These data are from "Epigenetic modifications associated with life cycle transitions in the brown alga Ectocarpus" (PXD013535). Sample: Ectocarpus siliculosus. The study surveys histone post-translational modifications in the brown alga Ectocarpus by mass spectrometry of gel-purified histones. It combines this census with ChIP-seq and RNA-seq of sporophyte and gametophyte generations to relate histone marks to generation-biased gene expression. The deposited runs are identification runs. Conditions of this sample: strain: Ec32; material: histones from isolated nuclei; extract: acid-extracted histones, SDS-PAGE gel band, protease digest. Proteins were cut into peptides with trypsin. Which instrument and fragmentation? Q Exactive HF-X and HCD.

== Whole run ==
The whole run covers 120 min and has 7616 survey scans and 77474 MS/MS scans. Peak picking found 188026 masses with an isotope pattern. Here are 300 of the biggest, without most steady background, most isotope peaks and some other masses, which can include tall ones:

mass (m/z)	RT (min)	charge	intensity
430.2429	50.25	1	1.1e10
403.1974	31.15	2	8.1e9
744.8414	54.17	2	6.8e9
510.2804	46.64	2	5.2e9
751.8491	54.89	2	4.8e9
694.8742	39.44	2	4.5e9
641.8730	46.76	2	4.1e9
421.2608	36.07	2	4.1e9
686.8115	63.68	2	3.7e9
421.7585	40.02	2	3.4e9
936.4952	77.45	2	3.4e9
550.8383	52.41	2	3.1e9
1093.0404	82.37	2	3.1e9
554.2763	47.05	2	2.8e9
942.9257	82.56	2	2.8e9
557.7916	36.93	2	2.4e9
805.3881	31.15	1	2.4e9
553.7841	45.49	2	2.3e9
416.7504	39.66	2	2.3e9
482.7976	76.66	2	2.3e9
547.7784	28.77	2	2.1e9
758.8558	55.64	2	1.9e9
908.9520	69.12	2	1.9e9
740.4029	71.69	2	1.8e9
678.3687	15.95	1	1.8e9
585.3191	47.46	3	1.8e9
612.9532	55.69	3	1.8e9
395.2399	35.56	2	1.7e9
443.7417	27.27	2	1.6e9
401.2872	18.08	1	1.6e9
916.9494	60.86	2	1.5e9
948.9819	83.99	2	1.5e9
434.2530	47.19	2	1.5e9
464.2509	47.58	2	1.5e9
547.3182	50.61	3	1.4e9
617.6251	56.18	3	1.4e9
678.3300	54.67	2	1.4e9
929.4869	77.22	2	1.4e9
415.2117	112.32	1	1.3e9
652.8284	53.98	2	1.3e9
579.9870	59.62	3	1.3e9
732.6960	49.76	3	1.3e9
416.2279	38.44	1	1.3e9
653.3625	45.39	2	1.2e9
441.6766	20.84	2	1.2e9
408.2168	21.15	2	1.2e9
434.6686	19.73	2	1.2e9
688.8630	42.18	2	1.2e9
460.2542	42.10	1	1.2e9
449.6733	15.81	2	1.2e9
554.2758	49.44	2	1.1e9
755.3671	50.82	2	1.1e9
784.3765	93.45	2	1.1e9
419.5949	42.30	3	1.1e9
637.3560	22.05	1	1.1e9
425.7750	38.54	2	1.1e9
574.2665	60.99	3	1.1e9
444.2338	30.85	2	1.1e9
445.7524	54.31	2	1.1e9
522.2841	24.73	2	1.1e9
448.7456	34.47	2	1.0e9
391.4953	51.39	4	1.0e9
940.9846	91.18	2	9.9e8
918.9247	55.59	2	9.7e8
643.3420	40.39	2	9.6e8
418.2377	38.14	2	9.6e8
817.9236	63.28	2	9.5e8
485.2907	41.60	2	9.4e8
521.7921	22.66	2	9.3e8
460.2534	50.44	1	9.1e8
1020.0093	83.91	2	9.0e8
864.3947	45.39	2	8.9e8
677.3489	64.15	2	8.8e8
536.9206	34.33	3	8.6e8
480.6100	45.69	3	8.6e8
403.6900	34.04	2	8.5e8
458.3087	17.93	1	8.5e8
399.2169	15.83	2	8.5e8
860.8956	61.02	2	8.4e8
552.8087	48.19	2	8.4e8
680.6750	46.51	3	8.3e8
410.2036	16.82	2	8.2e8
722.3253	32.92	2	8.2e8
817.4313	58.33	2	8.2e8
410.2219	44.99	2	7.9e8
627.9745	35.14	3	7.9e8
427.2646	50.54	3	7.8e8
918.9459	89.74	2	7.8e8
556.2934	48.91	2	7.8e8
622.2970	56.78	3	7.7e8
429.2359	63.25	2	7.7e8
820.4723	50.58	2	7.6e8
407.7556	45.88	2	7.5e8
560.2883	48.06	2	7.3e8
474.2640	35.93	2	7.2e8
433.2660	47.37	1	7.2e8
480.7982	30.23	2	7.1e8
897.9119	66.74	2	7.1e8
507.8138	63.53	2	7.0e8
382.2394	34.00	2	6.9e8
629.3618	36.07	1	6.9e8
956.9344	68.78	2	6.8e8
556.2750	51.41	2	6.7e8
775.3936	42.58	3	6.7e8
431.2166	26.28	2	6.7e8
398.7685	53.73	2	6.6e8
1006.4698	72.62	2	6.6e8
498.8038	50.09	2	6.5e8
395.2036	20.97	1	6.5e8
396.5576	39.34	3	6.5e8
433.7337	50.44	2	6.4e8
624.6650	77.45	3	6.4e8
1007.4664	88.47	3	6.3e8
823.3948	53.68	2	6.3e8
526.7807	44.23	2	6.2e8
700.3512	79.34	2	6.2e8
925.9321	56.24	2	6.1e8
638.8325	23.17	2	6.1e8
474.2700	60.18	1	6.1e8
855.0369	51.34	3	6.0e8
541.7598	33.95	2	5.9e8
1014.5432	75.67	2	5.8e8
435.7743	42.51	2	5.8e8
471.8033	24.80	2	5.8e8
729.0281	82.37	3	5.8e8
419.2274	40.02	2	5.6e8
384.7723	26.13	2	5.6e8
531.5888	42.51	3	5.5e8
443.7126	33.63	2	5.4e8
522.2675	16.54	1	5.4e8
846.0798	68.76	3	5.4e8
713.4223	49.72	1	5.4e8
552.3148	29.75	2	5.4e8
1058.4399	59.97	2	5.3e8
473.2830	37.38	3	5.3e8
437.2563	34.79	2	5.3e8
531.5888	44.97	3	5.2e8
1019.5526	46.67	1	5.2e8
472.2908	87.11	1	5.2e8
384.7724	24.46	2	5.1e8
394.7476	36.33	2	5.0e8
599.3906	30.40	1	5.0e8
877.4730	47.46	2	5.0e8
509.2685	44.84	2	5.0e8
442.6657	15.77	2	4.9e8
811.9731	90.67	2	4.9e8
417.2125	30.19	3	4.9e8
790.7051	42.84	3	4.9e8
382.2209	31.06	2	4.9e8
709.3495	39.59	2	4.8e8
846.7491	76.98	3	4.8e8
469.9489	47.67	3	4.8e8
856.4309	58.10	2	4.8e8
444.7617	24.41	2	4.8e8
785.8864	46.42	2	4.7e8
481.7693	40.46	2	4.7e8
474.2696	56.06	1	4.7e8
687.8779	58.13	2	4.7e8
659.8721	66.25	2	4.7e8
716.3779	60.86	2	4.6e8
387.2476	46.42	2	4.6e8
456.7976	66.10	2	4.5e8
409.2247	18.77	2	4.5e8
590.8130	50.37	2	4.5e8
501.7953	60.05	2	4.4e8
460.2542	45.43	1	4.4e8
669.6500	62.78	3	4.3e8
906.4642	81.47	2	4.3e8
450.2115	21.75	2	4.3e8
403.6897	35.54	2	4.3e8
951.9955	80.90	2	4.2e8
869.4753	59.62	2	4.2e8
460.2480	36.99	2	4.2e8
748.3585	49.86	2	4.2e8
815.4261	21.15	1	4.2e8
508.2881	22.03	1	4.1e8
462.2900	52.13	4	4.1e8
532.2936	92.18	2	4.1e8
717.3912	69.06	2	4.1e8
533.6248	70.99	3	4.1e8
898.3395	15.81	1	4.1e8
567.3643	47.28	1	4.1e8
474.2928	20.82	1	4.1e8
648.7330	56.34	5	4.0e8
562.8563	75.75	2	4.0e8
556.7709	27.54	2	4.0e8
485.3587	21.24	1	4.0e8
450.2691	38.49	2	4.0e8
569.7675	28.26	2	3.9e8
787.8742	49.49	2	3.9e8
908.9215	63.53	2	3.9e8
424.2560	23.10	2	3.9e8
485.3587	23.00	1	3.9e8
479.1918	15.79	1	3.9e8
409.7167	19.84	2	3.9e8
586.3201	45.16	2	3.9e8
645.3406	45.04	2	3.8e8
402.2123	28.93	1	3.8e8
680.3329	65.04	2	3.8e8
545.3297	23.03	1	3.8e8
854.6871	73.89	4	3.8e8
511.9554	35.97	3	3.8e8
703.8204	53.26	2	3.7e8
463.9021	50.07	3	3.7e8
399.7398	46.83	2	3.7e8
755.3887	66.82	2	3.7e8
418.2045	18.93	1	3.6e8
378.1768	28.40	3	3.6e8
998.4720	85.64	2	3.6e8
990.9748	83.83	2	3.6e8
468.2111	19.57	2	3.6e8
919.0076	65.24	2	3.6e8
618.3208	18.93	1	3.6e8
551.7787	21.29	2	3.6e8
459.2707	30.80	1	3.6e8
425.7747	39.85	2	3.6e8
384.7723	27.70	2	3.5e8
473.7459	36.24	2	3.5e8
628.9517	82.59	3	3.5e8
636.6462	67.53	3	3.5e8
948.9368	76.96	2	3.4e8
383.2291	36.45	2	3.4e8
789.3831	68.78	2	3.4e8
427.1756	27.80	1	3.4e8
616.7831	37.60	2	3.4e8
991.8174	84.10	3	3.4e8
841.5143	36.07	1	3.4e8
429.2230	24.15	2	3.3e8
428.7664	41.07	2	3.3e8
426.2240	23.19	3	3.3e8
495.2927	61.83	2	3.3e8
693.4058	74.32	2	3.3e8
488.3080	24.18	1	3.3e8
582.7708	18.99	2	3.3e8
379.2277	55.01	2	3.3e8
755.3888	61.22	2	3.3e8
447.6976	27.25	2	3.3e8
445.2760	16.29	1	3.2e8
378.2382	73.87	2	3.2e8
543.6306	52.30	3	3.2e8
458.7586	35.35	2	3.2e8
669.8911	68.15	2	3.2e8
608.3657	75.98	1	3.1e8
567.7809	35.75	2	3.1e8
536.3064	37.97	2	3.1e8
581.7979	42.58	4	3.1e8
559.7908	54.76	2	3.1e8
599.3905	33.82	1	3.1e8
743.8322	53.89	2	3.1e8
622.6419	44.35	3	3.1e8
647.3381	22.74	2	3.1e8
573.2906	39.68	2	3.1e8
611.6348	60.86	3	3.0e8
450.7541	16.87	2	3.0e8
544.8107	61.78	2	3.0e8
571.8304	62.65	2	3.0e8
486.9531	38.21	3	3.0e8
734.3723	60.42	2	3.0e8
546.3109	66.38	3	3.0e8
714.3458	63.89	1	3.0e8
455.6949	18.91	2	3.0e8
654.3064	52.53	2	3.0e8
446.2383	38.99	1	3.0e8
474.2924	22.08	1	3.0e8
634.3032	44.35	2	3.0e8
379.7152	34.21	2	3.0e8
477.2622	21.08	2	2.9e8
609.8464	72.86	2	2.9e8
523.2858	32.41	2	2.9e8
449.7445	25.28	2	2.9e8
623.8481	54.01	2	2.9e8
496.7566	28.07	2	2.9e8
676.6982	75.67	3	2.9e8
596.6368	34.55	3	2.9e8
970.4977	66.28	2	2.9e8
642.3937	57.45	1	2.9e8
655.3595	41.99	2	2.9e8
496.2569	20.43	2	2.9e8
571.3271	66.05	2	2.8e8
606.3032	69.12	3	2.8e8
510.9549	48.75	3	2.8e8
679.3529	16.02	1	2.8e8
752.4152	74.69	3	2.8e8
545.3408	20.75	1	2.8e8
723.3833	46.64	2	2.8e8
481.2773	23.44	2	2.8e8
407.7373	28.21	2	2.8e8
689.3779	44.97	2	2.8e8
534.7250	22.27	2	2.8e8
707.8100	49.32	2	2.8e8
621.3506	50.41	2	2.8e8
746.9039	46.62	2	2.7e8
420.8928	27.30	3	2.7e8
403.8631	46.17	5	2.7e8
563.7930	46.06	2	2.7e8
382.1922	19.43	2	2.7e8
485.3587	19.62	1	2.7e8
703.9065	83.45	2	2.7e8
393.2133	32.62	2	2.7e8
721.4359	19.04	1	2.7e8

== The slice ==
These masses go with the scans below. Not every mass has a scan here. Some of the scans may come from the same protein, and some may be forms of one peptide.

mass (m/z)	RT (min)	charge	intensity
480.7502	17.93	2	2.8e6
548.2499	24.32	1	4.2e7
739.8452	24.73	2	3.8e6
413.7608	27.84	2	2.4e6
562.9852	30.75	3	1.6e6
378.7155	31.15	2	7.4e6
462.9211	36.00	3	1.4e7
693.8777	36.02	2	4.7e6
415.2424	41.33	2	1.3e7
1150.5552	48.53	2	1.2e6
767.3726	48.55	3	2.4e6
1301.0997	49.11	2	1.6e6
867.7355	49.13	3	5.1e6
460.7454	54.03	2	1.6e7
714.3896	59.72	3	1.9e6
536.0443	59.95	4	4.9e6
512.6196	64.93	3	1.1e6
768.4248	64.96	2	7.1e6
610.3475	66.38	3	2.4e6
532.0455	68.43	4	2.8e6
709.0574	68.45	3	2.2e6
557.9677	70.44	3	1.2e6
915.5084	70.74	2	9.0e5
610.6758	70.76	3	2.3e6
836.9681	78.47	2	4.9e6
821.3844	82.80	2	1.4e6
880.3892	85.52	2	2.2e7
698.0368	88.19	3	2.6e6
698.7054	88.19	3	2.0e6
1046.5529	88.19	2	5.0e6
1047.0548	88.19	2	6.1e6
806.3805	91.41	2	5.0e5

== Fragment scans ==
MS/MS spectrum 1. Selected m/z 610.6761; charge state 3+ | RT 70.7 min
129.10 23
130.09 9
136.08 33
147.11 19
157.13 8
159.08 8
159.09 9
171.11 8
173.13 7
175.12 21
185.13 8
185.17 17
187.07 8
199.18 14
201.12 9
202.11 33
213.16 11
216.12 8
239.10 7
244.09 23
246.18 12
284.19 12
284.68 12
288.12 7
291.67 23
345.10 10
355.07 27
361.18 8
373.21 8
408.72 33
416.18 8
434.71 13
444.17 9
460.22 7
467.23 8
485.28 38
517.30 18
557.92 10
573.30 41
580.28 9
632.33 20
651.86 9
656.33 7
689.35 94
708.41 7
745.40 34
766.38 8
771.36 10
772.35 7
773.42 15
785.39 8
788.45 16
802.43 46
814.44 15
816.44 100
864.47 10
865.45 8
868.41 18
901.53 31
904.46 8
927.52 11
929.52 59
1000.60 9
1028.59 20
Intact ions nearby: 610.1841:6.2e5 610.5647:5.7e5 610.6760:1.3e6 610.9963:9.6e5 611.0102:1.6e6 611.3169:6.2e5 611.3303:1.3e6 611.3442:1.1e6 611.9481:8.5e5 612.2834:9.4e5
Top hit: RGTGLPYAIVLGN[Deamidated]GDVVK, probability 0.99
Explained peaks:
m/z 129.10: y1-H2O
m/z 130.09: y1-NH3
m/z 136.08: Imm-Y
m/z 147.11: y1
m/z 157.13: AI-CO internal
m/z 159.08: GT internal
m/z 171.11: GL internal
m/z 173.13: y3²⁺
m/z 185.13: AI internal
m/z 185.17: IV-CO internal
m/z 213.16: IV internal
m/z 246.18: y2
m/z 291.67: b6²⁺
m/z 345.10: GN[Deamidated]GD internal
m/z 373.21: b7²⁺
m/z 408.72: b8²⁺
m/z 485.28: b5
m/z 517.30: y5
m/z 632.33: y6
m/z 689.35: y7
m/z 745.40: b7
m/z 788.45: a8
m/z 802.43: y8
m/z 816.44: b8
m/z 901.53: a9
m/z 929.52: b9
m/z 1000.60: a10
m/z 1028.59: b10

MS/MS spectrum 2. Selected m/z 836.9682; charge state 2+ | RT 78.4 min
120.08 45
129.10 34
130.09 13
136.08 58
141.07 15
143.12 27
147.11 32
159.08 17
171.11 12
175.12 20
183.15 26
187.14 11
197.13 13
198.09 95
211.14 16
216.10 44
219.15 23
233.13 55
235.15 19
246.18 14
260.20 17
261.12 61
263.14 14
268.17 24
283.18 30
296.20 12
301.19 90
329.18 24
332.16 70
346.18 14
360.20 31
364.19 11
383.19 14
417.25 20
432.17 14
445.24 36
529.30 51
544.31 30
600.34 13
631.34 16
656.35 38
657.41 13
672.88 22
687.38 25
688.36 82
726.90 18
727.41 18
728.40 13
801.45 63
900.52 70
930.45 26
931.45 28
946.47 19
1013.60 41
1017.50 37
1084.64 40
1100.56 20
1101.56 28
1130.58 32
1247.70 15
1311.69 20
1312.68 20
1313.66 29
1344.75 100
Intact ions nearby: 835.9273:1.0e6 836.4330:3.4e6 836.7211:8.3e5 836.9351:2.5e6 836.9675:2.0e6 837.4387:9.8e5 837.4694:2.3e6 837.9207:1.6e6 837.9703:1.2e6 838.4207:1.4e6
Top hit: GTGLPYAIVLGNGDVVK, probability 0.99
Explained peaks:
m/z 129.10: y1-H2O
m/z 130.09: y1-NH3
m/z 136.08: Imm-Y
m/z 141.07: b2-H2O
m/z 147.11: y1
m/z 159.08: b2
m/z 198.09: b3-H2O
m/z 216.10: b3
m/z 246.18: y2
m/z 268.17: GLP internal
m/z 301.19: a4
m/z 329.18: b4
m/z 332.16: PYA internal
m/z 445.24: LPYA internal
m/z 544.31: PYAIV internal
m/z 631.34: y6
m/z 672.88: y13²⁺
m/z 688.36: y7
m/z 801.45: y8
m/z 900.52: y9
m/z 1013.60: y10
m/z 1084.64: y11
m/z 1247.70: y12
m/z 1344.75: y13

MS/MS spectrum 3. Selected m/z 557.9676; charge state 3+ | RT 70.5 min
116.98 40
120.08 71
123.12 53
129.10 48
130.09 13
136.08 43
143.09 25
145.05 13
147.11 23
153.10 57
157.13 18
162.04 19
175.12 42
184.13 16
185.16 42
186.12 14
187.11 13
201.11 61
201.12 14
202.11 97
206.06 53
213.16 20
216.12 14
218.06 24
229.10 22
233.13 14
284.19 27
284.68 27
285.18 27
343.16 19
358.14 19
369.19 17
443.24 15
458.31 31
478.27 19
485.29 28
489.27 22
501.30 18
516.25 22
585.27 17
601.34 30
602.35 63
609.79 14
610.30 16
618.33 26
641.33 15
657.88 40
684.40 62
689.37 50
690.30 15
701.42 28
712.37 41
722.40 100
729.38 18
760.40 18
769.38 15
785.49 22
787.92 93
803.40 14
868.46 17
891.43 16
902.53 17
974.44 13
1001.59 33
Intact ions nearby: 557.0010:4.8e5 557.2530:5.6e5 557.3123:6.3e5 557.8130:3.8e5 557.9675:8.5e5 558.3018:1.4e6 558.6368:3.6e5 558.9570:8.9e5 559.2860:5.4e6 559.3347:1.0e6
Top hit: PMEIVFRDPELLGR, probability 0.99
Explained peaks:
m/z 120.08: Imm-F
m/z 175.12: y1
m/z 201.11: a2
m/z 229.10: b2
m/z 358.14: b3
m/z 369.19: RDP internal
m/z 458.31: y4
m/z 478.27: y8²⁺
m/z 489.27: EIVF internal
m/z 601.34: y10²⁺
m/z 657.88: y11²⁺
m/z 684.40: y6
m/z 712.37: b12-NH3²⁺
m/z 722.40: y12²⁺
m/z 787.92: y13²⁺

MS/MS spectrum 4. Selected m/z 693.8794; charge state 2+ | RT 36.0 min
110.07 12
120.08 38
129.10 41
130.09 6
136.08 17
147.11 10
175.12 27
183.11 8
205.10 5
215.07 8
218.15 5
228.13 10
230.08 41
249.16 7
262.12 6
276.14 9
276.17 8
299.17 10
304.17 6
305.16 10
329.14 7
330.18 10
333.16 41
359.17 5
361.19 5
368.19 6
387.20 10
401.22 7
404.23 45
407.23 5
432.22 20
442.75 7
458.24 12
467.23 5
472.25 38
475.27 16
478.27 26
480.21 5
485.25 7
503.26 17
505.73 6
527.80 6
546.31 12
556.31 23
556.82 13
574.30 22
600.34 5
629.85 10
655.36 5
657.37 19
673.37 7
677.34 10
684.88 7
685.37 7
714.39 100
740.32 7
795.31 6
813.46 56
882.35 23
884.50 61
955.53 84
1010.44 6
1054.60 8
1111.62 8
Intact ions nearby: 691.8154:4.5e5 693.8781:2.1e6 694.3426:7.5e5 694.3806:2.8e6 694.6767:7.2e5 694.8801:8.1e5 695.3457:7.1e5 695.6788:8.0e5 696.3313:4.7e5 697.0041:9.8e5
Top hit: AGFGVAAVGGKPAER, probability 0.99
Explained peaks:
m/z 120.08: Imm-F
m/z 175.12: y1
m/z 205.10: GF internal
m/z 228.13: GVA internal
m/z 262.12: GFG internal
m/z 276.14: b3
m/z 299.17: GVAA internal
m/z 304.17: y2
m/z 305.16: a4
m/z 333.16: b4
m/z 361.19: GFGV internal
m/z 404.23: a5
m/z 407.23: y8²⁺
m/z 432.22: b5
m/z 442.75: y9²⁺
m/z 472.25: y4
m/z 478.27: y10²⁺
m/z 485.25: b6-H2O
m/z 503.26: b6
m/z 527.80: y11²⁺
m/z 546.31: a7
m/z 574.30: b7
m/z 600.34: y5
m/z 629.85: y13²⁺
m/z 655.36: b8-H2O
m/z 657.37: y6
m/z 673.37: b8
m/z 685.37: precursor-NH3²⁺
m/z 714.39: y7
m/z 813.46: y8
m/z 884.50: y9
m/z 955.53: y10
m/z 1054.60: y11
m/z 1111.62: y12

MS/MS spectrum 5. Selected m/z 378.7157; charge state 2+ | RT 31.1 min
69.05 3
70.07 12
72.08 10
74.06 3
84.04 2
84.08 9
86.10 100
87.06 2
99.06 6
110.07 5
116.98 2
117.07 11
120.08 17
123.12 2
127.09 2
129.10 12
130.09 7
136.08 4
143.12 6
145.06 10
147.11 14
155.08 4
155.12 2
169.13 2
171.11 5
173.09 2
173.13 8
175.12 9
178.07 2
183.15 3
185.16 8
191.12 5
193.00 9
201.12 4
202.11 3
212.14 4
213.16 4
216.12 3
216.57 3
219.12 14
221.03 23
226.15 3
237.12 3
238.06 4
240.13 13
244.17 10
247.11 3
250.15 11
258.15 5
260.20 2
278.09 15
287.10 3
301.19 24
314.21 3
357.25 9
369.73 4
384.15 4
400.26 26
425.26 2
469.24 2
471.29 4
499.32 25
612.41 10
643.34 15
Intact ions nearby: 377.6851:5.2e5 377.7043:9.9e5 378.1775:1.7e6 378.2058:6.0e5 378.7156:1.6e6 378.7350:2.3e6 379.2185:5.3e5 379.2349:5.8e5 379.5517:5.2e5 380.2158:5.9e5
Top hit: LGDNPLK, probability 0.95
Explained peaks:
m/z 70.07: Imm-P
m/z 84.08: Imm-K-NH3
m/z 86.10: Imm-L/I
m/z 87.06: Imm-N
m/z 129.10: y1-H2O
m/z 130.09: y1-NH3
m/z 143.12: a2
m/z 147.11: y1
m/z 171.11: b2
m/z 258.15: a3
m/z 260.20: y2
m/z 287.10: GDN internal
m/z 357.25: y3
m/z 384.15: GDNP internal
m/z 471.29: y4
m/z 643.34: y6
Likely also present: GSLVVGPK, 2+, precursor 378.73. Ions: b2 145.06, y2 244.17, y3 301.19, y4 400.26, y5 499.32, y6 612.41

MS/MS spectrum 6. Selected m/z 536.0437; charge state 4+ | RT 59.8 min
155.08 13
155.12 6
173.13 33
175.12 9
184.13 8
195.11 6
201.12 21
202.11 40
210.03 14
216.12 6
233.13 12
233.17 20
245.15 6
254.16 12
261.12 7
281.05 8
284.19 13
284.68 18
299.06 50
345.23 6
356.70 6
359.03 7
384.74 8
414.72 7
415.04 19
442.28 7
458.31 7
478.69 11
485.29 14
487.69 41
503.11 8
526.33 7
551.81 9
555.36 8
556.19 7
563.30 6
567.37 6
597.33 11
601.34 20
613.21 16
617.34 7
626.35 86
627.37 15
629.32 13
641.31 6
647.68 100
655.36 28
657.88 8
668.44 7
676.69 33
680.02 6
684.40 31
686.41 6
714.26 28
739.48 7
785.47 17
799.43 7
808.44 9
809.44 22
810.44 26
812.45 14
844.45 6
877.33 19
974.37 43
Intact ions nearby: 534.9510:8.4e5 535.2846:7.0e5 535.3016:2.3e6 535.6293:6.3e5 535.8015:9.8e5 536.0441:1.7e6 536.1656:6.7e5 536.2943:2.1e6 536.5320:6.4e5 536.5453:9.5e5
Against scan 3, this peptide measures about 469.26 Da heavier. Shared peaks include scan 3's y1, y4, y6, y10²⁺ and y11²⁺.
Top hit: LSPRPM[Oxidation]EIVFRDPELLGR, probability 0.99
Explained peaks:
m/z 173.13: a2
m/z 175.12: y1
m/z 201.12: b2
m/z 345.23: y3
m/z 458.31: y4
m/z 551.81: y9²⁺
m/z 563.30: y14³⁺
m/z 601.34: y10²⁺
m/z 647.68: y16³⁺
m/z 657.88: y11²⁺
m/z 676.69: y17³⁺
m/z 684.40: y6
m/z 799.43: y7
m/z 812.45: y14-CH4SO²⁺
m/z 844.45: y14²⁺

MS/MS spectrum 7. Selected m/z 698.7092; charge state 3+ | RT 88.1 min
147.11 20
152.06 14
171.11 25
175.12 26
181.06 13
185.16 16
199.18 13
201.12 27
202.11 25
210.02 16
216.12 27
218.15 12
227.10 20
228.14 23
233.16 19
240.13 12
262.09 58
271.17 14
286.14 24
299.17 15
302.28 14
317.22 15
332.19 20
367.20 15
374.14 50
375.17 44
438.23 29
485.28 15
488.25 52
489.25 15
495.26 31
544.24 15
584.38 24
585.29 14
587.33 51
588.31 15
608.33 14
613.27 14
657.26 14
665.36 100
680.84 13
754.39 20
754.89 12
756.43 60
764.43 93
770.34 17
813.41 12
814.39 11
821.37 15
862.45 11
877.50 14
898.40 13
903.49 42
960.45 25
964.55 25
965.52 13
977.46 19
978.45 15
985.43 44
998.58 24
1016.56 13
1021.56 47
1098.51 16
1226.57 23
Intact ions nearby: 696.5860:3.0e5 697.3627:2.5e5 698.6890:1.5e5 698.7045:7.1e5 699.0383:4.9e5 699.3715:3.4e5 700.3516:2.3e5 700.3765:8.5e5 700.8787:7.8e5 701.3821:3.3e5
Top hit: YVVQSDEVGVLFGDGPIGIK via the M+2 peak, probability 0.85 / anything else, probability 0.15
Explained peaks:
m/z 147.11: y1
m/z 317.22: y3
m/z 584.38: y6
m/z 756.43: y8
m/z 821.37: b7
m/z 903.49: y9
m/z 977.46: b9
m/z 998.58: y10-H2O
m/z 1016.56: y10

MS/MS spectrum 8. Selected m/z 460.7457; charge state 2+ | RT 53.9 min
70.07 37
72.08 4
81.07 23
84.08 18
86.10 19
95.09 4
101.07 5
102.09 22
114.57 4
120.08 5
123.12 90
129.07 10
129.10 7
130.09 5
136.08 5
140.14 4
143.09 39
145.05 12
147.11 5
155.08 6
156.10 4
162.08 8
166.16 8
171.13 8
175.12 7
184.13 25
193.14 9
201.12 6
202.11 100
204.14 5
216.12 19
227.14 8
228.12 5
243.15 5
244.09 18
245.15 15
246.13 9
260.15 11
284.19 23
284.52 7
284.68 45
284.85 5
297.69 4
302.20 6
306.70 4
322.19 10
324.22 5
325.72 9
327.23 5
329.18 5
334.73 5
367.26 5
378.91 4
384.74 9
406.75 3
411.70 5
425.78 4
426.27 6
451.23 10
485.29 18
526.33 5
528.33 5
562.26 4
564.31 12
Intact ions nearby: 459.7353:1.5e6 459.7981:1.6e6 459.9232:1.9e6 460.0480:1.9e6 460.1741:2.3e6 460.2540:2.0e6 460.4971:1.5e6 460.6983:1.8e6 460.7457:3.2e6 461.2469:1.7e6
Top hit: AGDLIEFR, probability 0.90
Explained peaks:
m/z 86.10: Imm-L/I
m/z 101.07: a2
m/z 120.08: Imm-F
m/z 129.07: b2
m/z 175.12: y1
m/z 244.09: b3
m/z 322.19: y2
m/z 451.23: y3
m/z 564.31: y4

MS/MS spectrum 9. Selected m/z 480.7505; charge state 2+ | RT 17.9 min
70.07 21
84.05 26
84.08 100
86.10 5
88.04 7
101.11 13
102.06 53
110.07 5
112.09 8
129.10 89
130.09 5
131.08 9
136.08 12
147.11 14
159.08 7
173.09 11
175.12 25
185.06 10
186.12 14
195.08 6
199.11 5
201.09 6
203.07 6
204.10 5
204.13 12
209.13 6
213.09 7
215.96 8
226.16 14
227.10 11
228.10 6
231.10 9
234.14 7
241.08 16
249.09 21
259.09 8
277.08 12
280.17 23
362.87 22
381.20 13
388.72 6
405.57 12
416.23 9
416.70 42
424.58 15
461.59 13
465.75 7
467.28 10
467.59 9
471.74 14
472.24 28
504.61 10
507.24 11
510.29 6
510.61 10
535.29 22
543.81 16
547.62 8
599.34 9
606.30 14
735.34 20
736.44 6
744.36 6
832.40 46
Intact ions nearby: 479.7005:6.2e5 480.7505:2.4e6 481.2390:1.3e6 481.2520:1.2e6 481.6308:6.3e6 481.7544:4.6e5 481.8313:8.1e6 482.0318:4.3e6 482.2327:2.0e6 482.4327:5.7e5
Top hit: KPEVC[Propionamide]GTR, probability 0.70 / anything else, probability 0.30
Explained peaks:
m/z 70.07: Imm-P
m/z 84.05: Imm-E-H2O
m/z 84.08: Imm-K-NH3
m/z 101.11: a1
m/z 102.06: Imm-E
m/z 112.09: Imm-R-NH3
m/z 175.12: y1
m/z 209.13: b2-NH3
m/z 226.16: b2
m/z 416.70: y7²⁺
m/z 471.74: precursor-H2O²⁺
m/z 472.24: precursor-NH3²⁺
m/z 507.24: y4
m/z 606.30: y5
m/z 735.34: y6
m/z 832.40: y7

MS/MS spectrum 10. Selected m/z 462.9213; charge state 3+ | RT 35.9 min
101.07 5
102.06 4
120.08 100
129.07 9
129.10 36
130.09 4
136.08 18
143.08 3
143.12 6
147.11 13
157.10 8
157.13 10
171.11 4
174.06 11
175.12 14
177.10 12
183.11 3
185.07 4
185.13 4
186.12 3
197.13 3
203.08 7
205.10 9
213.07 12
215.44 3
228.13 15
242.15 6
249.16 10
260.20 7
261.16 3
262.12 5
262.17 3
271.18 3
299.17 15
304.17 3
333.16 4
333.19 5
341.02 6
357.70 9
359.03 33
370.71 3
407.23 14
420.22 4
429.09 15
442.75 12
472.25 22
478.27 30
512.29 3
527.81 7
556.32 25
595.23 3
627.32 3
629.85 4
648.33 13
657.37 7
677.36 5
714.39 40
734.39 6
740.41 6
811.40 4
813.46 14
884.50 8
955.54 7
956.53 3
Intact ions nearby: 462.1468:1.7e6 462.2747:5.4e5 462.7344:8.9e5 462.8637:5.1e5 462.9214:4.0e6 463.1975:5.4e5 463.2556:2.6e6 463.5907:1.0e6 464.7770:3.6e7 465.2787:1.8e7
The same neutral mass as scan 4, in a different charge state and at about the same time. Recurring here: that scan's y8, y8²⁺, y9, y9²⁺, y10, y10²⁺, y11²⁺ and y13²⁺.
Top hit: AGFGVAAVGGKPAER, probability 0.99
Explained peaks:
m/z 101.07: a2
m/z 102.06: Imm-E
m/z 120.08: Imm-F
m/z 129.07: b2
m/z 129.10: GV-CO internal
m/z 143.08: AA internal
m/z 143.12: VA-CO internal
m/z 157.10: GV internal
m/z 171.11: VA internal
m/z 175.12: y1
m/z 177.10: GF-CO internal
m/z 186.12: GK internal
m/z 205.10: GF internal
m/z 228.13: GVA internal
m/z 242.15: VAA internal
m/z 262.12: GFG internal
m/z 299.17: GVAA internal
m/z 304.17: y2
m/z 333.16: b4
m/z 357.70: y7²⁺
m/z 407.23: y8²⁺
m/z 442.75: y9²⁺
m/z 472.25: y4
m/z 478.27: y10²⁺
m/z 527.81: y11²⁺
m/z 556.32: y12²⁺
m/z 629.85: y13²⁺
m/z 657.37: y6
m/z 714.39: y7
m/z 813.46: y8
m/z 884.50: y9
m/z 955.54: y10

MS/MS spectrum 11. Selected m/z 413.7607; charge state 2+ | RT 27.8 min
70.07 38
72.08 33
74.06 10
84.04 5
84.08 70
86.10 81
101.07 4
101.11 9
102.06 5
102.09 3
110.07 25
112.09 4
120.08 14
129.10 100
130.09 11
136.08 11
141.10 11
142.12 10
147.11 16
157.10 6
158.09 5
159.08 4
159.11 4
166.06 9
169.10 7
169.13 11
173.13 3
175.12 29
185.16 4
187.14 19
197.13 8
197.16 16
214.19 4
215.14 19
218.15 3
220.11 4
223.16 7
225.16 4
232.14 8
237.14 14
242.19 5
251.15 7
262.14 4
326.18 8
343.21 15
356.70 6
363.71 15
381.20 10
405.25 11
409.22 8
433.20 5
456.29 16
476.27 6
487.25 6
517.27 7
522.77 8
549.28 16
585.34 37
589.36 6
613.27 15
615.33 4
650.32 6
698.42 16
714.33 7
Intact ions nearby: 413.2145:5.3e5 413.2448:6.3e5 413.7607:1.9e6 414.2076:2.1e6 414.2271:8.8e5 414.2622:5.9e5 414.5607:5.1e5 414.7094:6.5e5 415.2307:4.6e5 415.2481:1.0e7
Top hit: KIEIPAR, probability 0.99
Explained peaks:
m/z 70.07: Imm-P
m/z 84.04: Imm-E-H2O
m/z 84.08: Imm-K-NH3
m/z 86.10: Imm-L/I
m/z 101.11: a1
m/z 102.06: Imm-E
m/z 112.09: Imm-R-NH3
m/z 158.09: y1-NH3
m/z 175.12: y1
m/z 214.19: a2
m/z 225.16: b2-NH3
m/z 242.19: b2
m/z 326.18: y3-NH3
m/z 343.21: y3
m/z 405.25: precursor-NH3²⁺
m/z 456.29: y4
m/z 585.34: y5
m/z 698.42: y6

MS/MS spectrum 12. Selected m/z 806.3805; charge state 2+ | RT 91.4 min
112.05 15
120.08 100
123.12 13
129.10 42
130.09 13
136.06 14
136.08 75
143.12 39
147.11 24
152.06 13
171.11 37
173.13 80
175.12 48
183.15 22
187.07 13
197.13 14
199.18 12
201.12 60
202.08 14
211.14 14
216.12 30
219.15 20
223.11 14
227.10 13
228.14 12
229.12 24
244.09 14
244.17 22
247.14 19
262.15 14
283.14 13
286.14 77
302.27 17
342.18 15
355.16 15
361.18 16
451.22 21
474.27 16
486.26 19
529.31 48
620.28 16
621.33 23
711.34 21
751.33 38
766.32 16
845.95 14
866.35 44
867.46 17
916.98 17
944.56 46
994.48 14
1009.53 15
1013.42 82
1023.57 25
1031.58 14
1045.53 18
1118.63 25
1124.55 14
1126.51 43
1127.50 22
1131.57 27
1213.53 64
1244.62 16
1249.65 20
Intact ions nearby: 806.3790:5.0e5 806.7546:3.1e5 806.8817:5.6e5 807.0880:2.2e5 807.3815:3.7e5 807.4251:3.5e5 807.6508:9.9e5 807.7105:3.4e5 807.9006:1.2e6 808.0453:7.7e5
Top hit: GLDLSLFDMC[Carbamidomethyl]VGER, probability 0.99
Explained peaks:
m/z 120.08: Imm-F
m/z 143.12: a2
m/z 171.11: b2
m/z 175.12: y1
m/z 286.14: b3
m/z 361.18: y3
m/z 486.26: b5
m/z 620.28: y5
m/z 751.33: y6
m/z 866.35: y7
m/z 1013.42: y8
m/z 1126.51: y9
m/z 1213.53: y10

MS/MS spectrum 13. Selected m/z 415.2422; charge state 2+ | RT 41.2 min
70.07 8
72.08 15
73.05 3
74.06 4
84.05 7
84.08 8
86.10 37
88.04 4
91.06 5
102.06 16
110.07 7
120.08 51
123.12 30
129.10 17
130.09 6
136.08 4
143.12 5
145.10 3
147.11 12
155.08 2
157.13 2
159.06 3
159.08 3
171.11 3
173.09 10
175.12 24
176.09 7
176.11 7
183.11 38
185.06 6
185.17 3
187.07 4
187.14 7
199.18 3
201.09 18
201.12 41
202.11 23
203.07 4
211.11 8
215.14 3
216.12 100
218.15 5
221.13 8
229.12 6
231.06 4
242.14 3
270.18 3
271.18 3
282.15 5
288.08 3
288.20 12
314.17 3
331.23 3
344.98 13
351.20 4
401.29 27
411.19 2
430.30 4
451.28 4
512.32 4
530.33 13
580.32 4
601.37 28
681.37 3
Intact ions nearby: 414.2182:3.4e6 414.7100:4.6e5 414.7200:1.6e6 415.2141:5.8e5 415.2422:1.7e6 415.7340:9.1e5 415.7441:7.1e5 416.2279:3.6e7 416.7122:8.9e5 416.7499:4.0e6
Top hit: EVAELIR, probability 0.99
Explained peaks:
m/z 72.08: Imm-V
m/z 84.05: Imm-E-H2O
m/z 86.10: Imm-L/I
m/z 102.06: a1
m/z 175.12: y1
m/z 201.12: a2
m/z 211.11: b2-H2O
m/z 229.12: b2
m/z 271.18: y2-NH3
m/z 282.15: b3-H2O
m/z 288.20: y2
m/z 314.17: AEL internal
m/z 401.29: y3
m/z 411.19: b4-H2O
m/z 512.32: y4-H2O
m/z 530.33: y4
m/z 601.37: y5

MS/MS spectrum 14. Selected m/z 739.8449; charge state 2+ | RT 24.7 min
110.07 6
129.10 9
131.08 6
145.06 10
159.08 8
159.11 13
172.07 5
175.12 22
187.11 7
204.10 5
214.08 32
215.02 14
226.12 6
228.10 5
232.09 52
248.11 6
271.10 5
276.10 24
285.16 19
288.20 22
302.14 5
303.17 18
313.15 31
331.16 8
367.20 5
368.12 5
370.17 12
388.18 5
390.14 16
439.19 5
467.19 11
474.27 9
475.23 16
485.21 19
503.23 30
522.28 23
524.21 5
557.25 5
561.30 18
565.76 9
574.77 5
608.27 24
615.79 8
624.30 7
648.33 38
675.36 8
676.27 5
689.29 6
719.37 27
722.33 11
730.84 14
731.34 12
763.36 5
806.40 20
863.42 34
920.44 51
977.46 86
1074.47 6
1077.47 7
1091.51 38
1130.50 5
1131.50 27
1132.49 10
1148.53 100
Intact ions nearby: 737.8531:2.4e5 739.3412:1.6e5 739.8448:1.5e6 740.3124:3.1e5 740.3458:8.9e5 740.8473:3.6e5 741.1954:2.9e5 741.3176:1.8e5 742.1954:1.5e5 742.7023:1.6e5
Top hit: SGSVGNGGGSASSGELR, probability 0.99
Explained peaks:
m/z 131.08: SA-CO internal
m/z 145.06: b2
m/z 159.08: SA internal
m/z 159.11: SV-CO internal
m/z 172.07: GN internal
m/z 175.12: y1
m/z 187.11: SV internal
m/z 204.10: a3
m/z 214.08: b3-H2O
m/z 232.09: b3
m/z 288.20: y2
m/z 303.17: a4
m/z 313.15: b4-H2O
m/z 331.16: b4
m/z 370.17: b5-H2O
m/z 388.18: b5
m/z 474.27: y4
m/z 561.30: y5
m/z 565.76: y13-H2O²⁺
m/z 574.77: y13²⁺
m/z 615.79: y14-NH3²⁺
m/z 624.30: y14²⁺
m/z 648.33: y6
m/z 719.37: y7
m/z 730.84: precursor-H2O²⁺
m/z 731.34: precursor-NH3²⁺
m/z 806.40: y8
m/z 863.42: y9
m/z 920.44: y10
m/z 977.46: y11
m/z 1091.51: y12
m/z 1131.50: y13-NH3
m/z 1148.53: y13

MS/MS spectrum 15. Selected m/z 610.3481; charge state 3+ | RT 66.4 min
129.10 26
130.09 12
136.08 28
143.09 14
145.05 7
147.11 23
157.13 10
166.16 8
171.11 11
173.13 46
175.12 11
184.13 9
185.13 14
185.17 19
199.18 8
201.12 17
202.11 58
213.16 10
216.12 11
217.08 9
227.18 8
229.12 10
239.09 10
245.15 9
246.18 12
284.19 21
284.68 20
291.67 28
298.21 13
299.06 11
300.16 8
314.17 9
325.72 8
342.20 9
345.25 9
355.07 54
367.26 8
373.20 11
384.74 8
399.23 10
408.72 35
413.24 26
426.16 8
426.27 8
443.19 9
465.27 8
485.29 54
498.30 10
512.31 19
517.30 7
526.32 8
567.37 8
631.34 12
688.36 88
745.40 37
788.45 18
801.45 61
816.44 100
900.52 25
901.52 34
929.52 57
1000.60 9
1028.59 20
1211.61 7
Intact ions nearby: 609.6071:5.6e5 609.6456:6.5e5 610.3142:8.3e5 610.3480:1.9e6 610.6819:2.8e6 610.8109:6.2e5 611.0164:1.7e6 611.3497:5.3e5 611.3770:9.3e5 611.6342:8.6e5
Relative to scan 1, the neutral mass is about 0.98 Da lighter. The peaks in common include scan 1's b8, b8²⁺, b9, b10, y1, y2, y3²⁺ and y5. Moved by the same mass: scan 1's y6 to 631.34, y7 to 688.36, y8 to 801.45.
Top hit: RGTGLPYAIVLGNGDVVK, probability 0.99
Explained peaks:
m/z 129.10: y1-H2O
m/z 130.09: y1-NH3
m/z 136.08: Imm-Y
m/z 147.11: y1
m/z 157.13: AI-CO internal
m/z 171.11: GL internal
m/z 173.13: y3²⁺
m/z 185.13: AI internal
m/z 185.17: IV-CO internal
m/z 213.16: IV internal
m/z 246.18: y2
m/z 291.67: b6²⁺
m/z 314.17: DVV internal
m/z 345.25: y3
m/z 373.20: b7²⁺
m/z 408.72: b8²⁺
m/z 465.27: b9²⁺
m/z 485.29: b5
m/z 498.30: y10-H2O²⁺
m/z 517.30: y5
m/z 631.34: y6
m/z 688.36: y7
m/z 745.40: b7
m/z 788.45: a8
m/z 801.45: y8
m/z 816.44: b8
m/z 900.52: y9
m/z 901.52: a9
m/z 929.52: b9
m/z 1000.60: a10
m/z 1028.59: b10

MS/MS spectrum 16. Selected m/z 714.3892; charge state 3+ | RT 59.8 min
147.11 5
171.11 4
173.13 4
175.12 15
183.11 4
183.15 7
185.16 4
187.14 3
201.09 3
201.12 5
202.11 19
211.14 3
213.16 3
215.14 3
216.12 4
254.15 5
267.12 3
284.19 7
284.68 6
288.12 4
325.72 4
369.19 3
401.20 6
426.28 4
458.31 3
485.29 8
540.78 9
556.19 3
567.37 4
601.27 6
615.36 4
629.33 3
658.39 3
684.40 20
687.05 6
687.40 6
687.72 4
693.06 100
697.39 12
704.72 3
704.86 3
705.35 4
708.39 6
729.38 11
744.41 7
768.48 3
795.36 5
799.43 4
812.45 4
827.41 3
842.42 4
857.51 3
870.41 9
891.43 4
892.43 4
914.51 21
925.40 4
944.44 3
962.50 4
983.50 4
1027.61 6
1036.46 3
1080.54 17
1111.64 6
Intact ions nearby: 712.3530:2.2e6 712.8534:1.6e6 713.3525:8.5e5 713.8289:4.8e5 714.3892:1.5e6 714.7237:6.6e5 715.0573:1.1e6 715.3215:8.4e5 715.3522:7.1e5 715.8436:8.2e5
The same neutral mass as scan 6, at another charge and at about the same time. Recurring here: that scan's b2, y1, y4, y6 and y7.
Top hit: LSPRPM[Oxidation]EIVFRDPELLGR, probability 0.90
Explained peaks:
m/z 173.13: a2
m/z 175.12: y1
m/z 183.11: b2-H2O
m/z 201.12: b2
m/z 458.31: y4
m/z 684.40: y6
m/z 693.06: precursor-CH4SO³⁺
m/z 708.39: precursor-H2O³⁺
m/z 729.38: b12²⁺
m/z 799.43: y7
m/z 827.41: b7

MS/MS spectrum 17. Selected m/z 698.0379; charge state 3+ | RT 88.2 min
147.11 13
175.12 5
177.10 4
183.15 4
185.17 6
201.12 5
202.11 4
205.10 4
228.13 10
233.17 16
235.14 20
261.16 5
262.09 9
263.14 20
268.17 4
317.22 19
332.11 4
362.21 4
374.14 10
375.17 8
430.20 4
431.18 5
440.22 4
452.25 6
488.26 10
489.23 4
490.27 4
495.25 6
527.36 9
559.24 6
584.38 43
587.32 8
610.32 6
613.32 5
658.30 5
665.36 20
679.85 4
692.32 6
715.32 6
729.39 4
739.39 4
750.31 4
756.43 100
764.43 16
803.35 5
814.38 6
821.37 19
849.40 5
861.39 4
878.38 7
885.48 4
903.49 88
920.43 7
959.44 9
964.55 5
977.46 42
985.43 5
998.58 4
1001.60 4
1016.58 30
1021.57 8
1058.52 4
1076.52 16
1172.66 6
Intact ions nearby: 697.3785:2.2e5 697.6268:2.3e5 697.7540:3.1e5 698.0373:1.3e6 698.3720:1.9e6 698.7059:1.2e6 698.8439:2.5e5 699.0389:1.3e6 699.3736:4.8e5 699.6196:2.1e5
Top hit: YVVQSDEVGVLFGDGPIGIK, probability 0.99
Explained peaks:
m/z 147.11: y1
m/z 177.10: FG-CO internal
m/z 205.10: FG internal
m/z 228.13: VQ internal
m/z 233.17: LF-CO internal
m/z 235.14: a2
m/z 261.16: LF internal
m/z 263.14: b2
m/z 268.17: GPI internal
m/z 317.22: y3
m/z 362.21: b3
m/z 431.18: SDEV internal
m/z 452.25: y9²⁺
m/z 490.27: b4
m/z 527.36: y5
m/z 584.38: y6
m/z 692.32: b6
m/z 756.43: y8
m/z 803.35: b7-H2O
m/z 821.37: b7
m/z 885.48: y9-H2O
m/z 903.49: y9
m/z 920.43: b8
m/z 959.44: b9-H2O
m/z 977.46: b9
m/z 1016.58: y10
m/z 1058.52: b10-H2O
m/z 1076.52: b10
m/z 1172.66: y12

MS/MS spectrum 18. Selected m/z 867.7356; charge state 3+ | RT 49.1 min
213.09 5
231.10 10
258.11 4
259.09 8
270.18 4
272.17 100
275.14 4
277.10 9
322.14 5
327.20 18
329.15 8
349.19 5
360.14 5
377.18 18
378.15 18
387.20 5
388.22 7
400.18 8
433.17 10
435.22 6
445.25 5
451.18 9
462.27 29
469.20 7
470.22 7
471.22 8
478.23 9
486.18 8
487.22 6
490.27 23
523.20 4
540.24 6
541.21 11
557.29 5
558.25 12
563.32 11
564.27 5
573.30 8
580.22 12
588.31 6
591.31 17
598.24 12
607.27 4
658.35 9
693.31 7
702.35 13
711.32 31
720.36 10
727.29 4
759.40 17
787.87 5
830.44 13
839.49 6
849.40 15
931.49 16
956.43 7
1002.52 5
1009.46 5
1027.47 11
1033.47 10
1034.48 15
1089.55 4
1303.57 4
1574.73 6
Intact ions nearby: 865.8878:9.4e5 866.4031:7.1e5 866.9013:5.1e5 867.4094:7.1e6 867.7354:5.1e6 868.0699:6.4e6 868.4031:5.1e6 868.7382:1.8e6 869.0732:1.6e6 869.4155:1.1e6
Top hit: AAADAASPETAAPDTGDSATATTAVDPR, probability 0.99
Explained peaks:
m/z 258.11: AAD internal
m/z 272.17: y2
m/z 329.15: b4
m/z 387.20: y3
m/z 400.18: b5
m/z 470.22: PETAA internal
m/z 471.22: b6
m/z 486.18: PDTGD internal
m/z 540.24: b7-H2O
m/z 558.25: b7
m/z 658.35: y6
m/z 759.40: y7
m/z 787.87: y16²⁺
m/z 830.44: y8
m/z 931.49: y9
m/z 956.43: b11
m/z 1002.52: y10
m/z 1009.46: b12-H2O
m/z 1027.47: b12
m/z 1089.55: y11
m/z 1574.73: y16

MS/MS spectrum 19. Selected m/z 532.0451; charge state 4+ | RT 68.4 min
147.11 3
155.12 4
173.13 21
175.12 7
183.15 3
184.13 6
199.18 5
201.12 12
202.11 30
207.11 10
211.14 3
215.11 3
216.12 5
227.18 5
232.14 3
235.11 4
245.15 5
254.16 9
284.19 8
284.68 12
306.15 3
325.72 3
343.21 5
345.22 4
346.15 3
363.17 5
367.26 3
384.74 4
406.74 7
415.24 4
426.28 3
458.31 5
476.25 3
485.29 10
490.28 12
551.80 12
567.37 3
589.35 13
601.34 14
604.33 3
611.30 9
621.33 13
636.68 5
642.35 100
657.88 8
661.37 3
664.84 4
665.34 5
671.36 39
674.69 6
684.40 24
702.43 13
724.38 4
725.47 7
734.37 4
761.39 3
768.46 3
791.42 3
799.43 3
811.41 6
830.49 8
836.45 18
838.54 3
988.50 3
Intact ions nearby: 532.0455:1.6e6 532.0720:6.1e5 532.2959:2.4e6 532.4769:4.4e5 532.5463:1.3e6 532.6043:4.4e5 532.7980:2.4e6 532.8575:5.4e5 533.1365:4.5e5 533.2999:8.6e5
Compared with scan 6, this peptide measures about 15.99 Da lighter. Recurring here: scan 6's y1, y3, y4, y6, y7, y9²⁺, y10²⁺ and y11²⁺. Moved by the same mass, divided by the ion's charge: scan 6's y14²⁺ to 836.45, y16³⁺ to 642.35, y17³⁺ to 671.36.
Top hit: LSPRPMEIVFRDPELLGR, probability 0.99
Explained peaks:
m/z 173.13: a2
m/z 175.12: y1
m/z 199.18: LL-CO internal
m/z 201.12: b2
m/z 215.11: y2-NH3
m/z 227.18: LL internal
m/z 232.14: y2
m/z 254.16: PR internal
m/z 345.22: y3
m/z 458.31: y4
m/z 551.80: y9²⁺
m/z 601.34: y10²⁺
m/z 611.30: PRPME internal
m/z 642.35: y16³⁺
m/z 657.88: y11²⁺
m/z 665.34: b6-NH3
m/z 671.36: y17³⁺
m/z 684.40: y6
m/z 724.38: PRPMEI internal
m/z 761.39: b13-NH3²⁺
m/z 799.43: y7
m/z 811.41: b7
m/z 836.45: y14²⁺
Likely also present: SFQLVFPAR, 2+, precursor 532.80. Ions: b2 235.11, y3 343.21, b3 363.17, b4 476.25, y4 490.28, y5 589.35, y6 702.43, y7 830.49

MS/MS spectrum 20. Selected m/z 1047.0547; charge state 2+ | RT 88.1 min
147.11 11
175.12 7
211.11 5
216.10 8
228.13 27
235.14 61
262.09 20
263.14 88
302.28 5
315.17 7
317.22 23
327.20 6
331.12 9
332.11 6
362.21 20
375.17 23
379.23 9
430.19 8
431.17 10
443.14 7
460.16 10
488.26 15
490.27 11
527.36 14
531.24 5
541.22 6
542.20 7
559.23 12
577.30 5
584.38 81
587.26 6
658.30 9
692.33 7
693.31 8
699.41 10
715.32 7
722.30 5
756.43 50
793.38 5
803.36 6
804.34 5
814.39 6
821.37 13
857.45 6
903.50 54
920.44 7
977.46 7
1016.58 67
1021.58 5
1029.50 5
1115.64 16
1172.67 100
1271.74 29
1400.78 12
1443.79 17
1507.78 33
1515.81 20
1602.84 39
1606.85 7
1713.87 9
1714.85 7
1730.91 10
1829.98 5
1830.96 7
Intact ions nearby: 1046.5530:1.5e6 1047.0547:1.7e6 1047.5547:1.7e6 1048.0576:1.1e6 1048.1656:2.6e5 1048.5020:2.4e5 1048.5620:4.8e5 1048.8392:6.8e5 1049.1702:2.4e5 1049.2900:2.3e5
Top hit: YVVQSDEVGVLFGDGPIGIK via the M+1 peak, probability 0.99
Explained peaks:
m/z 147.11: y1
m/z 216.10: QS internal
m/z 228.13: VQ internal
m/z 235.14: a2
m/z 263.14: b2
m/z 315.17: VQS internal
m/z 317.22: y3
m/z 327.20: VVQ internal
m/z 331.12: QSD internal
m/z 332.11: SDE internal
m/z 362.21: b3
m/z 490.27: b4
m/z 527.36: y5
m/z 577.30: b5
m/z 584.38: y6
m/z 692.33: b6
m/z 699.41: y7
m/z 756.43: y8
m/z 793.38: a7
m/z 803.36: b7-H2O
m/z 804.34: b7-NH3
m/z 821.37: b7
m/z 903.50: y9
m/z 920.44: b8
m/z 977.46: b9
m/z 1016.58: y10
m/z 1115.64: y11
m/z 1172.67: y12
m/z 1271.74: y13
m/z 1400.78: y14
m/z 1515.81: y15
m/z 1602.84: y16
m/z 1713.87: y17-NH3
m/z 1730.91: y17
m/z 1829.98: y18

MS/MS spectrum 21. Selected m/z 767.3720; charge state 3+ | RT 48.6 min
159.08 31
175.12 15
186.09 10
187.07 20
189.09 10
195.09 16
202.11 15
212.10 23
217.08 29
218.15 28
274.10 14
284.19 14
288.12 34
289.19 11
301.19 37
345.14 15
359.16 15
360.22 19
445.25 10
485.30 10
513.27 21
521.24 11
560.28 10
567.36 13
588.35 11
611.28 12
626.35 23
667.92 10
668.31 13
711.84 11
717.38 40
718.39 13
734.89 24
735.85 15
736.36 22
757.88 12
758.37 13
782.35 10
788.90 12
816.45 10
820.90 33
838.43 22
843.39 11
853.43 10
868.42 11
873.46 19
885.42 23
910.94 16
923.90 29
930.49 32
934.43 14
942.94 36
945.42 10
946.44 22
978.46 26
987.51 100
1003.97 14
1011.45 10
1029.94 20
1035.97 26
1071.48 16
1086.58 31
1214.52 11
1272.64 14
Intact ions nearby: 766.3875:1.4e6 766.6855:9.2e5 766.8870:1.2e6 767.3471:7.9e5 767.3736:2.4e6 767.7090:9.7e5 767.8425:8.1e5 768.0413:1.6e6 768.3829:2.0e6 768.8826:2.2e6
Top hit: SEAASTGPAAGQGEVGGGVEEVAAAK, probability 0.99
Explained peaks:
m/z 189.09: a2
m/z 217.08: b2
m/z 218.15: y2
m/z 288.12: b3
m/z 289.19: y3
m/z 359.16: b4
m/z 360.22: y4
m/z 717.38: y7
m/z 816.45: y8
m/z 843.39: b10
m/z 873.46: y9
m/z 930.49: y10
m/z 987.51: y11
m/z 1086.58: y12
m/z 1214.52: b14
m/z 1272.64: y14

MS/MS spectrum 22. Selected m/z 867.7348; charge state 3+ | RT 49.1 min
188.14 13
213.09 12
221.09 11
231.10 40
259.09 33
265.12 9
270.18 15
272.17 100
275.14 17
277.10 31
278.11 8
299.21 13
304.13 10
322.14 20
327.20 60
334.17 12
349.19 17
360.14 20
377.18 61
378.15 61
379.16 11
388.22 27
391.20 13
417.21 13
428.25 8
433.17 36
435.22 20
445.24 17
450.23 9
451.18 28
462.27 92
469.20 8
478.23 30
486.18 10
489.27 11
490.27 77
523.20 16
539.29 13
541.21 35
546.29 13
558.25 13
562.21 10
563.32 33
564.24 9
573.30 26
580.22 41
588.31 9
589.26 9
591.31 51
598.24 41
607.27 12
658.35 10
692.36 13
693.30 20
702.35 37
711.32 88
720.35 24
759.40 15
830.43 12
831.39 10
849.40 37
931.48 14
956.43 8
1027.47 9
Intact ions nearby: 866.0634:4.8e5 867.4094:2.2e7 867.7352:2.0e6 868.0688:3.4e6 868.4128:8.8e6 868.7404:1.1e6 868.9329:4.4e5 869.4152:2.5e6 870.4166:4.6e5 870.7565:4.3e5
The same precursor as scan 18 and at about the same time. The peaks in common include scan 18's b7, b11, b12, y2, y6, y7, y8 and y9.
Top hit: AAADAASPETAAPDTGDSATATTAVDPR, probability 0.90
Explained peaks:
m/z 272.17: y2
m/z 539.29: y5-H2O
m/z 558.25: b7
m/z 658.35: y6
m/z 759.40: y7
m/z 830.43: y8
m/z 931.48: y9
m/z 956.43: b11
m/z 1027.47: b12

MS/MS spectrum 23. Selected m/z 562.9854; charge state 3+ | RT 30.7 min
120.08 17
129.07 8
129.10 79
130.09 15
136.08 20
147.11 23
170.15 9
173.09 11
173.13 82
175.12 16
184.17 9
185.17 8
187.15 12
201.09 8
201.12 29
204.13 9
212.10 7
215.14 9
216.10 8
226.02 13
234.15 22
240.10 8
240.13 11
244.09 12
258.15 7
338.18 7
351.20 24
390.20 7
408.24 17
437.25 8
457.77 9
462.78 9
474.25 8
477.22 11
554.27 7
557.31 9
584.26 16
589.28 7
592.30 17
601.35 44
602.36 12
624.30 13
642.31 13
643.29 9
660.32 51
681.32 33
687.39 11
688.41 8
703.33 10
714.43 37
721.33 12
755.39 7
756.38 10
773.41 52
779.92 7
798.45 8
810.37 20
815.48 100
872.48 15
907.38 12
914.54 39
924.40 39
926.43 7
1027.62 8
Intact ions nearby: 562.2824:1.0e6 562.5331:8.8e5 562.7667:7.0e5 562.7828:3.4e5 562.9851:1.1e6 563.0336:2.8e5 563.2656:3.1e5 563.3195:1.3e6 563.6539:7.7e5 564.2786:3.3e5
Top hit: no peptide assigned

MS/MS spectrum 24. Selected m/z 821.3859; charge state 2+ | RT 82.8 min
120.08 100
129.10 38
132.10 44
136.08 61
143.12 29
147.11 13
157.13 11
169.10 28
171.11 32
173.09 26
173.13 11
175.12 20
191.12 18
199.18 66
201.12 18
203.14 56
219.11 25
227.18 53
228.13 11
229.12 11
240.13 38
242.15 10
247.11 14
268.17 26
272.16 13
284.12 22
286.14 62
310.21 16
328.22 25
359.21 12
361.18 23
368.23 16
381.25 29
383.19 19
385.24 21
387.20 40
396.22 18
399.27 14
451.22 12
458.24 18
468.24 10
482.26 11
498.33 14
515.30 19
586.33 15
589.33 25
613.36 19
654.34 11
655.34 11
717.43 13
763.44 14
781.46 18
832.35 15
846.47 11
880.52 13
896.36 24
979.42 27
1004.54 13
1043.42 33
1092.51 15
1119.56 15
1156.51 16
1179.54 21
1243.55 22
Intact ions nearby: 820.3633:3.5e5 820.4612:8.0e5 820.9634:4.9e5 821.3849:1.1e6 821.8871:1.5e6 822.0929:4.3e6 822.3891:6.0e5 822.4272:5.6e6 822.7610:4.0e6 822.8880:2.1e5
Against scan 12, the neutral mass is about 30.01 Da heavier. Recurring here: that scan's b2, b3, y1 and y3. Shifted by that mass: scan 12's y7 to 896.36, y8 to 1043.42, y9 to 1156.51, y10 to 1243.55.
Top hit: GLDLSLFDM[Oxidation]C[Propionamide]VGER, probability 0.70 / anything else, probability 0.30
Explained peaks:
m/z 120.08: Imm-F
m/z 143.12: a2
m/z 171.11: b2
m/z 175.12: y1
m/z 286.14: b3
m/z 361.18: y3
m/z 468.24: b5-H2O
m/z 896.36: y7
m/z 979.42: y8-CH4SO
m/z 1043.42: y8
m/z 1092.51: y9-CH4SO
m/z 1156.51: y9
m/z 1179.54: y10-CH4SO
m/z 1243.55: y10

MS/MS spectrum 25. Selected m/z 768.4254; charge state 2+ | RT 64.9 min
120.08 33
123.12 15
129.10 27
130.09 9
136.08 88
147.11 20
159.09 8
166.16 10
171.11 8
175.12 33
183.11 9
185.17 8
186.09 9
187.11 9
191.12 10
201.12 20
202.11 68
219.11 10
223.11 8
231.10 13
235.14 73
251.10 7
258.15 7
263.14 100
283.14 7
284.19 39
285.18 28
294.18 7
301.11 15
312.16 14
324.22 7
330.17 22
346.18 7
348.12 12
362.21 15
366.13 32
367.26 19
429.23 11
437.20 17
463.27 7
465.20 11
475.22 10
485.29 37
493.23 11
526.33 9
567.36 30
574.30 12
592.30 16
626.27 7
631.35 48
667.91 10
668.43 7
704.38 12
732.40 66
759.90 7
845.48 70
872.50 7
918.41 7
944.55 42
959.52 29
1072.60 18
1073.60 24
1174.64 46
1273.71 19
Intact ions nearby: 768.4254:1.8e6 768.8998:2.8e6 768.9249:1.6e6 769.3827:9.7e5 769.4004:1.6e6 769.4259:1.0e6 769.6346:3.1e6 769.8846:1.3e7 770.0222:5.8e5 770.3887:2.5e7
Top hit: VYVTEVLTGSQAIR, probability 0.99
Explained peaks:
m/z 136.08: Imm-Y
m/z 175.12: y1
m/z 183.11: VT-H2O internal
m/z 201.12: VT internal
m/z 231.10: TE internal
m/z 235.14: a2
m/z 263.14: b2
m/z 312.16: VTE-H2O internal
m/z 330.17: VTE internal
m/z 362.21: b3
m/z 429.23: VTEV internal
m/z 493.23: YVTE internal
m/z 592.30: b5
m/z 631.35: y6
m/z 732.40: y7
m/z 845.48: y8
m/z 944.55: y9
m/z 1073.60: y10
m/z 1174.64: y11
m/z 1273.71: y12

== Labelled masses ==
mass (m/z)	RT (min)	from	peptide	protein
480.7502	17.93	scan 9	KPEVC[Propionamide]GTR (uncertain)	peptidylprolyl isomerase (D8LST8), if the peptide is right
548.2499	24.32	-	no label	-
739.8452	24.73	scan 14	SGSVGNGGGSASSGELR	peptidylprolyl isomerase (D8LST8)
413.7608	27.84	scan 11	KIEIPAR	peptidylprolyl isomerase (D8LST8)
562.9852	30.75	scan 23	no label	-
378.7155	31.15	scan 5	LGDNPLK	peptidylprolyl isomerase (D8LST8)
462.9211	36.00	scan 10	AGFGVAAVGGKPAER	peptidylprolyl isomerase (D8LST8)
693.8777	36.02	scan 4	AGFGVAAVGGKPAER	peptidylprolyl isomerase (D8LST8)
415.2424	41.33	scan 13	EVAELIR	peptidylprolyl isomerase (D8LST8)
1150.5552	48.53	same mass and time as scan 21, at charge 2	SEAASTGPAAGQGEVGGGVEEVAAAK	peptidylprolyl isomerase (D8LST8)
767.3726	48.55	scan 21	SEAASTGPAAGQGEVGGGVEEVAAAK	peptidylprolyl isomerase (D8LST8)
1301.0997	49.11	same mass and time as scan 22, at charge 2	AAADAASPETAAPDTGDSATATTAVDPR	peptidylprolyl isomerase (D8LST8)
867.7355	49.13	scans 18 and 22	AAADAASPETAAPDTGDSATATTAVDPR	peptidylprolyl isomerase (D8LST8)
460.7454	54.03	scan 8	AGDLIEFR	peptidylprolyl isomerase (D8LST8)
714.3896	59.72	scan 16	LSPRPM[Oxidation]EIVFRDPELLGR	peptidylprolyl isomerase (D8LST8)
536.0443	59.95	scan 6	LSPRPM[Oxidation]EIVFRDPELLGR	peptidylprolyl isomerase (D8LST8)
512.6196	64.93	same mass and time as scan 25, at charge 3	VYVTEVLTGSQAIR	peptidylprolyl isomerase (D8LST8)
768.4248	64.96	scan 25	VYVTEVLTGSQAIR	peptidylprolyl isomerase (D8LST8)
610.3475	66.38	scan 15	RGTGLPYAIVLGNGDVVK	peptidylprolyl isomerase (D8LST8)
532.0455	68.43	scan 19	LSPRPMEIVFRDPELLGR	peptidylprolyl isomerase (D8LST8)
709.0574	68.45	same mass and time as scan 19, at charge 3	LSPRPMEIVFRDPELLGR	peptidylprolyl isomerase (D8LST8)
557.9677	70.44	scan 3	PMEIVFRDPELLGR	peptidylprolyl isomerase (D8LST8)
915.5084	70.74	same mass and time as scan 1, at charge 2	RGTGLPYAIVLGN[Deamidated]GDVVK	peptidylprolyl isomerase (D8LST8)
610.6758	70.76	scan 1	RGTGLPYAIVLGN[Deamidated]GDVVK	peptidylprolyl isomerase (D8LST8)
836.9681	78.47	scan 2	GTGLPYAIVLGNGDVVK	peptidylprolyl isomerase (D8LST8)
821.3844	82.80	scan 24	GLDLSLFDM[Oxidation]C[Propionamide]VGER (uncertain)	peptidylprolyl isomerase (D8LST8), if the peptide is right
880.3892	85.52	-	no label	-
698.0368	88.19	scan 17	YVVQSDEVGVLFGDGPIGIK	peptidylprolyl isomerase (D8LST8)
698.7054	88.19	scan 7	YVVQSDEVGVLFGDGPIGIK via the M+2 peak	peptidylprolyl isomerase (D8LST8)
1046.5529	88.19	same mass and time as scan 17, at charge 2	YVVQSDEVGVLFGDGPIGIK	peptidylprolyl isomerase (D8LST8)
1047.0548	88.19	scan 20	YVVQSDEVGVLFGDGPIGIK via the M+1 peak	peptidylprolyl isomerase (D8LST8)
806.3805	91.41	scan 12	GLDLSLFDMC[Carbamidomethyl]VGER	peptidylprolyl isomerase (D8LST8)

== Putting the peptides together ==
- Scans 1, 2, 3, 4, 5, 6, 7, 8, 10, 11, 12, 13, 14, 15, 16, 17, 18, 19, 20, 21, 22 and 25: 15 peptides of peptidylprolyl isomerase (Esi_0076_0106, D8LST8). These scans cover residues 144-196, 203-216, 222-236, 241-265, 285-329, 346-353, 372-403 and 405-411 of its 479 residues. Scans 9 and 24 may belong here too.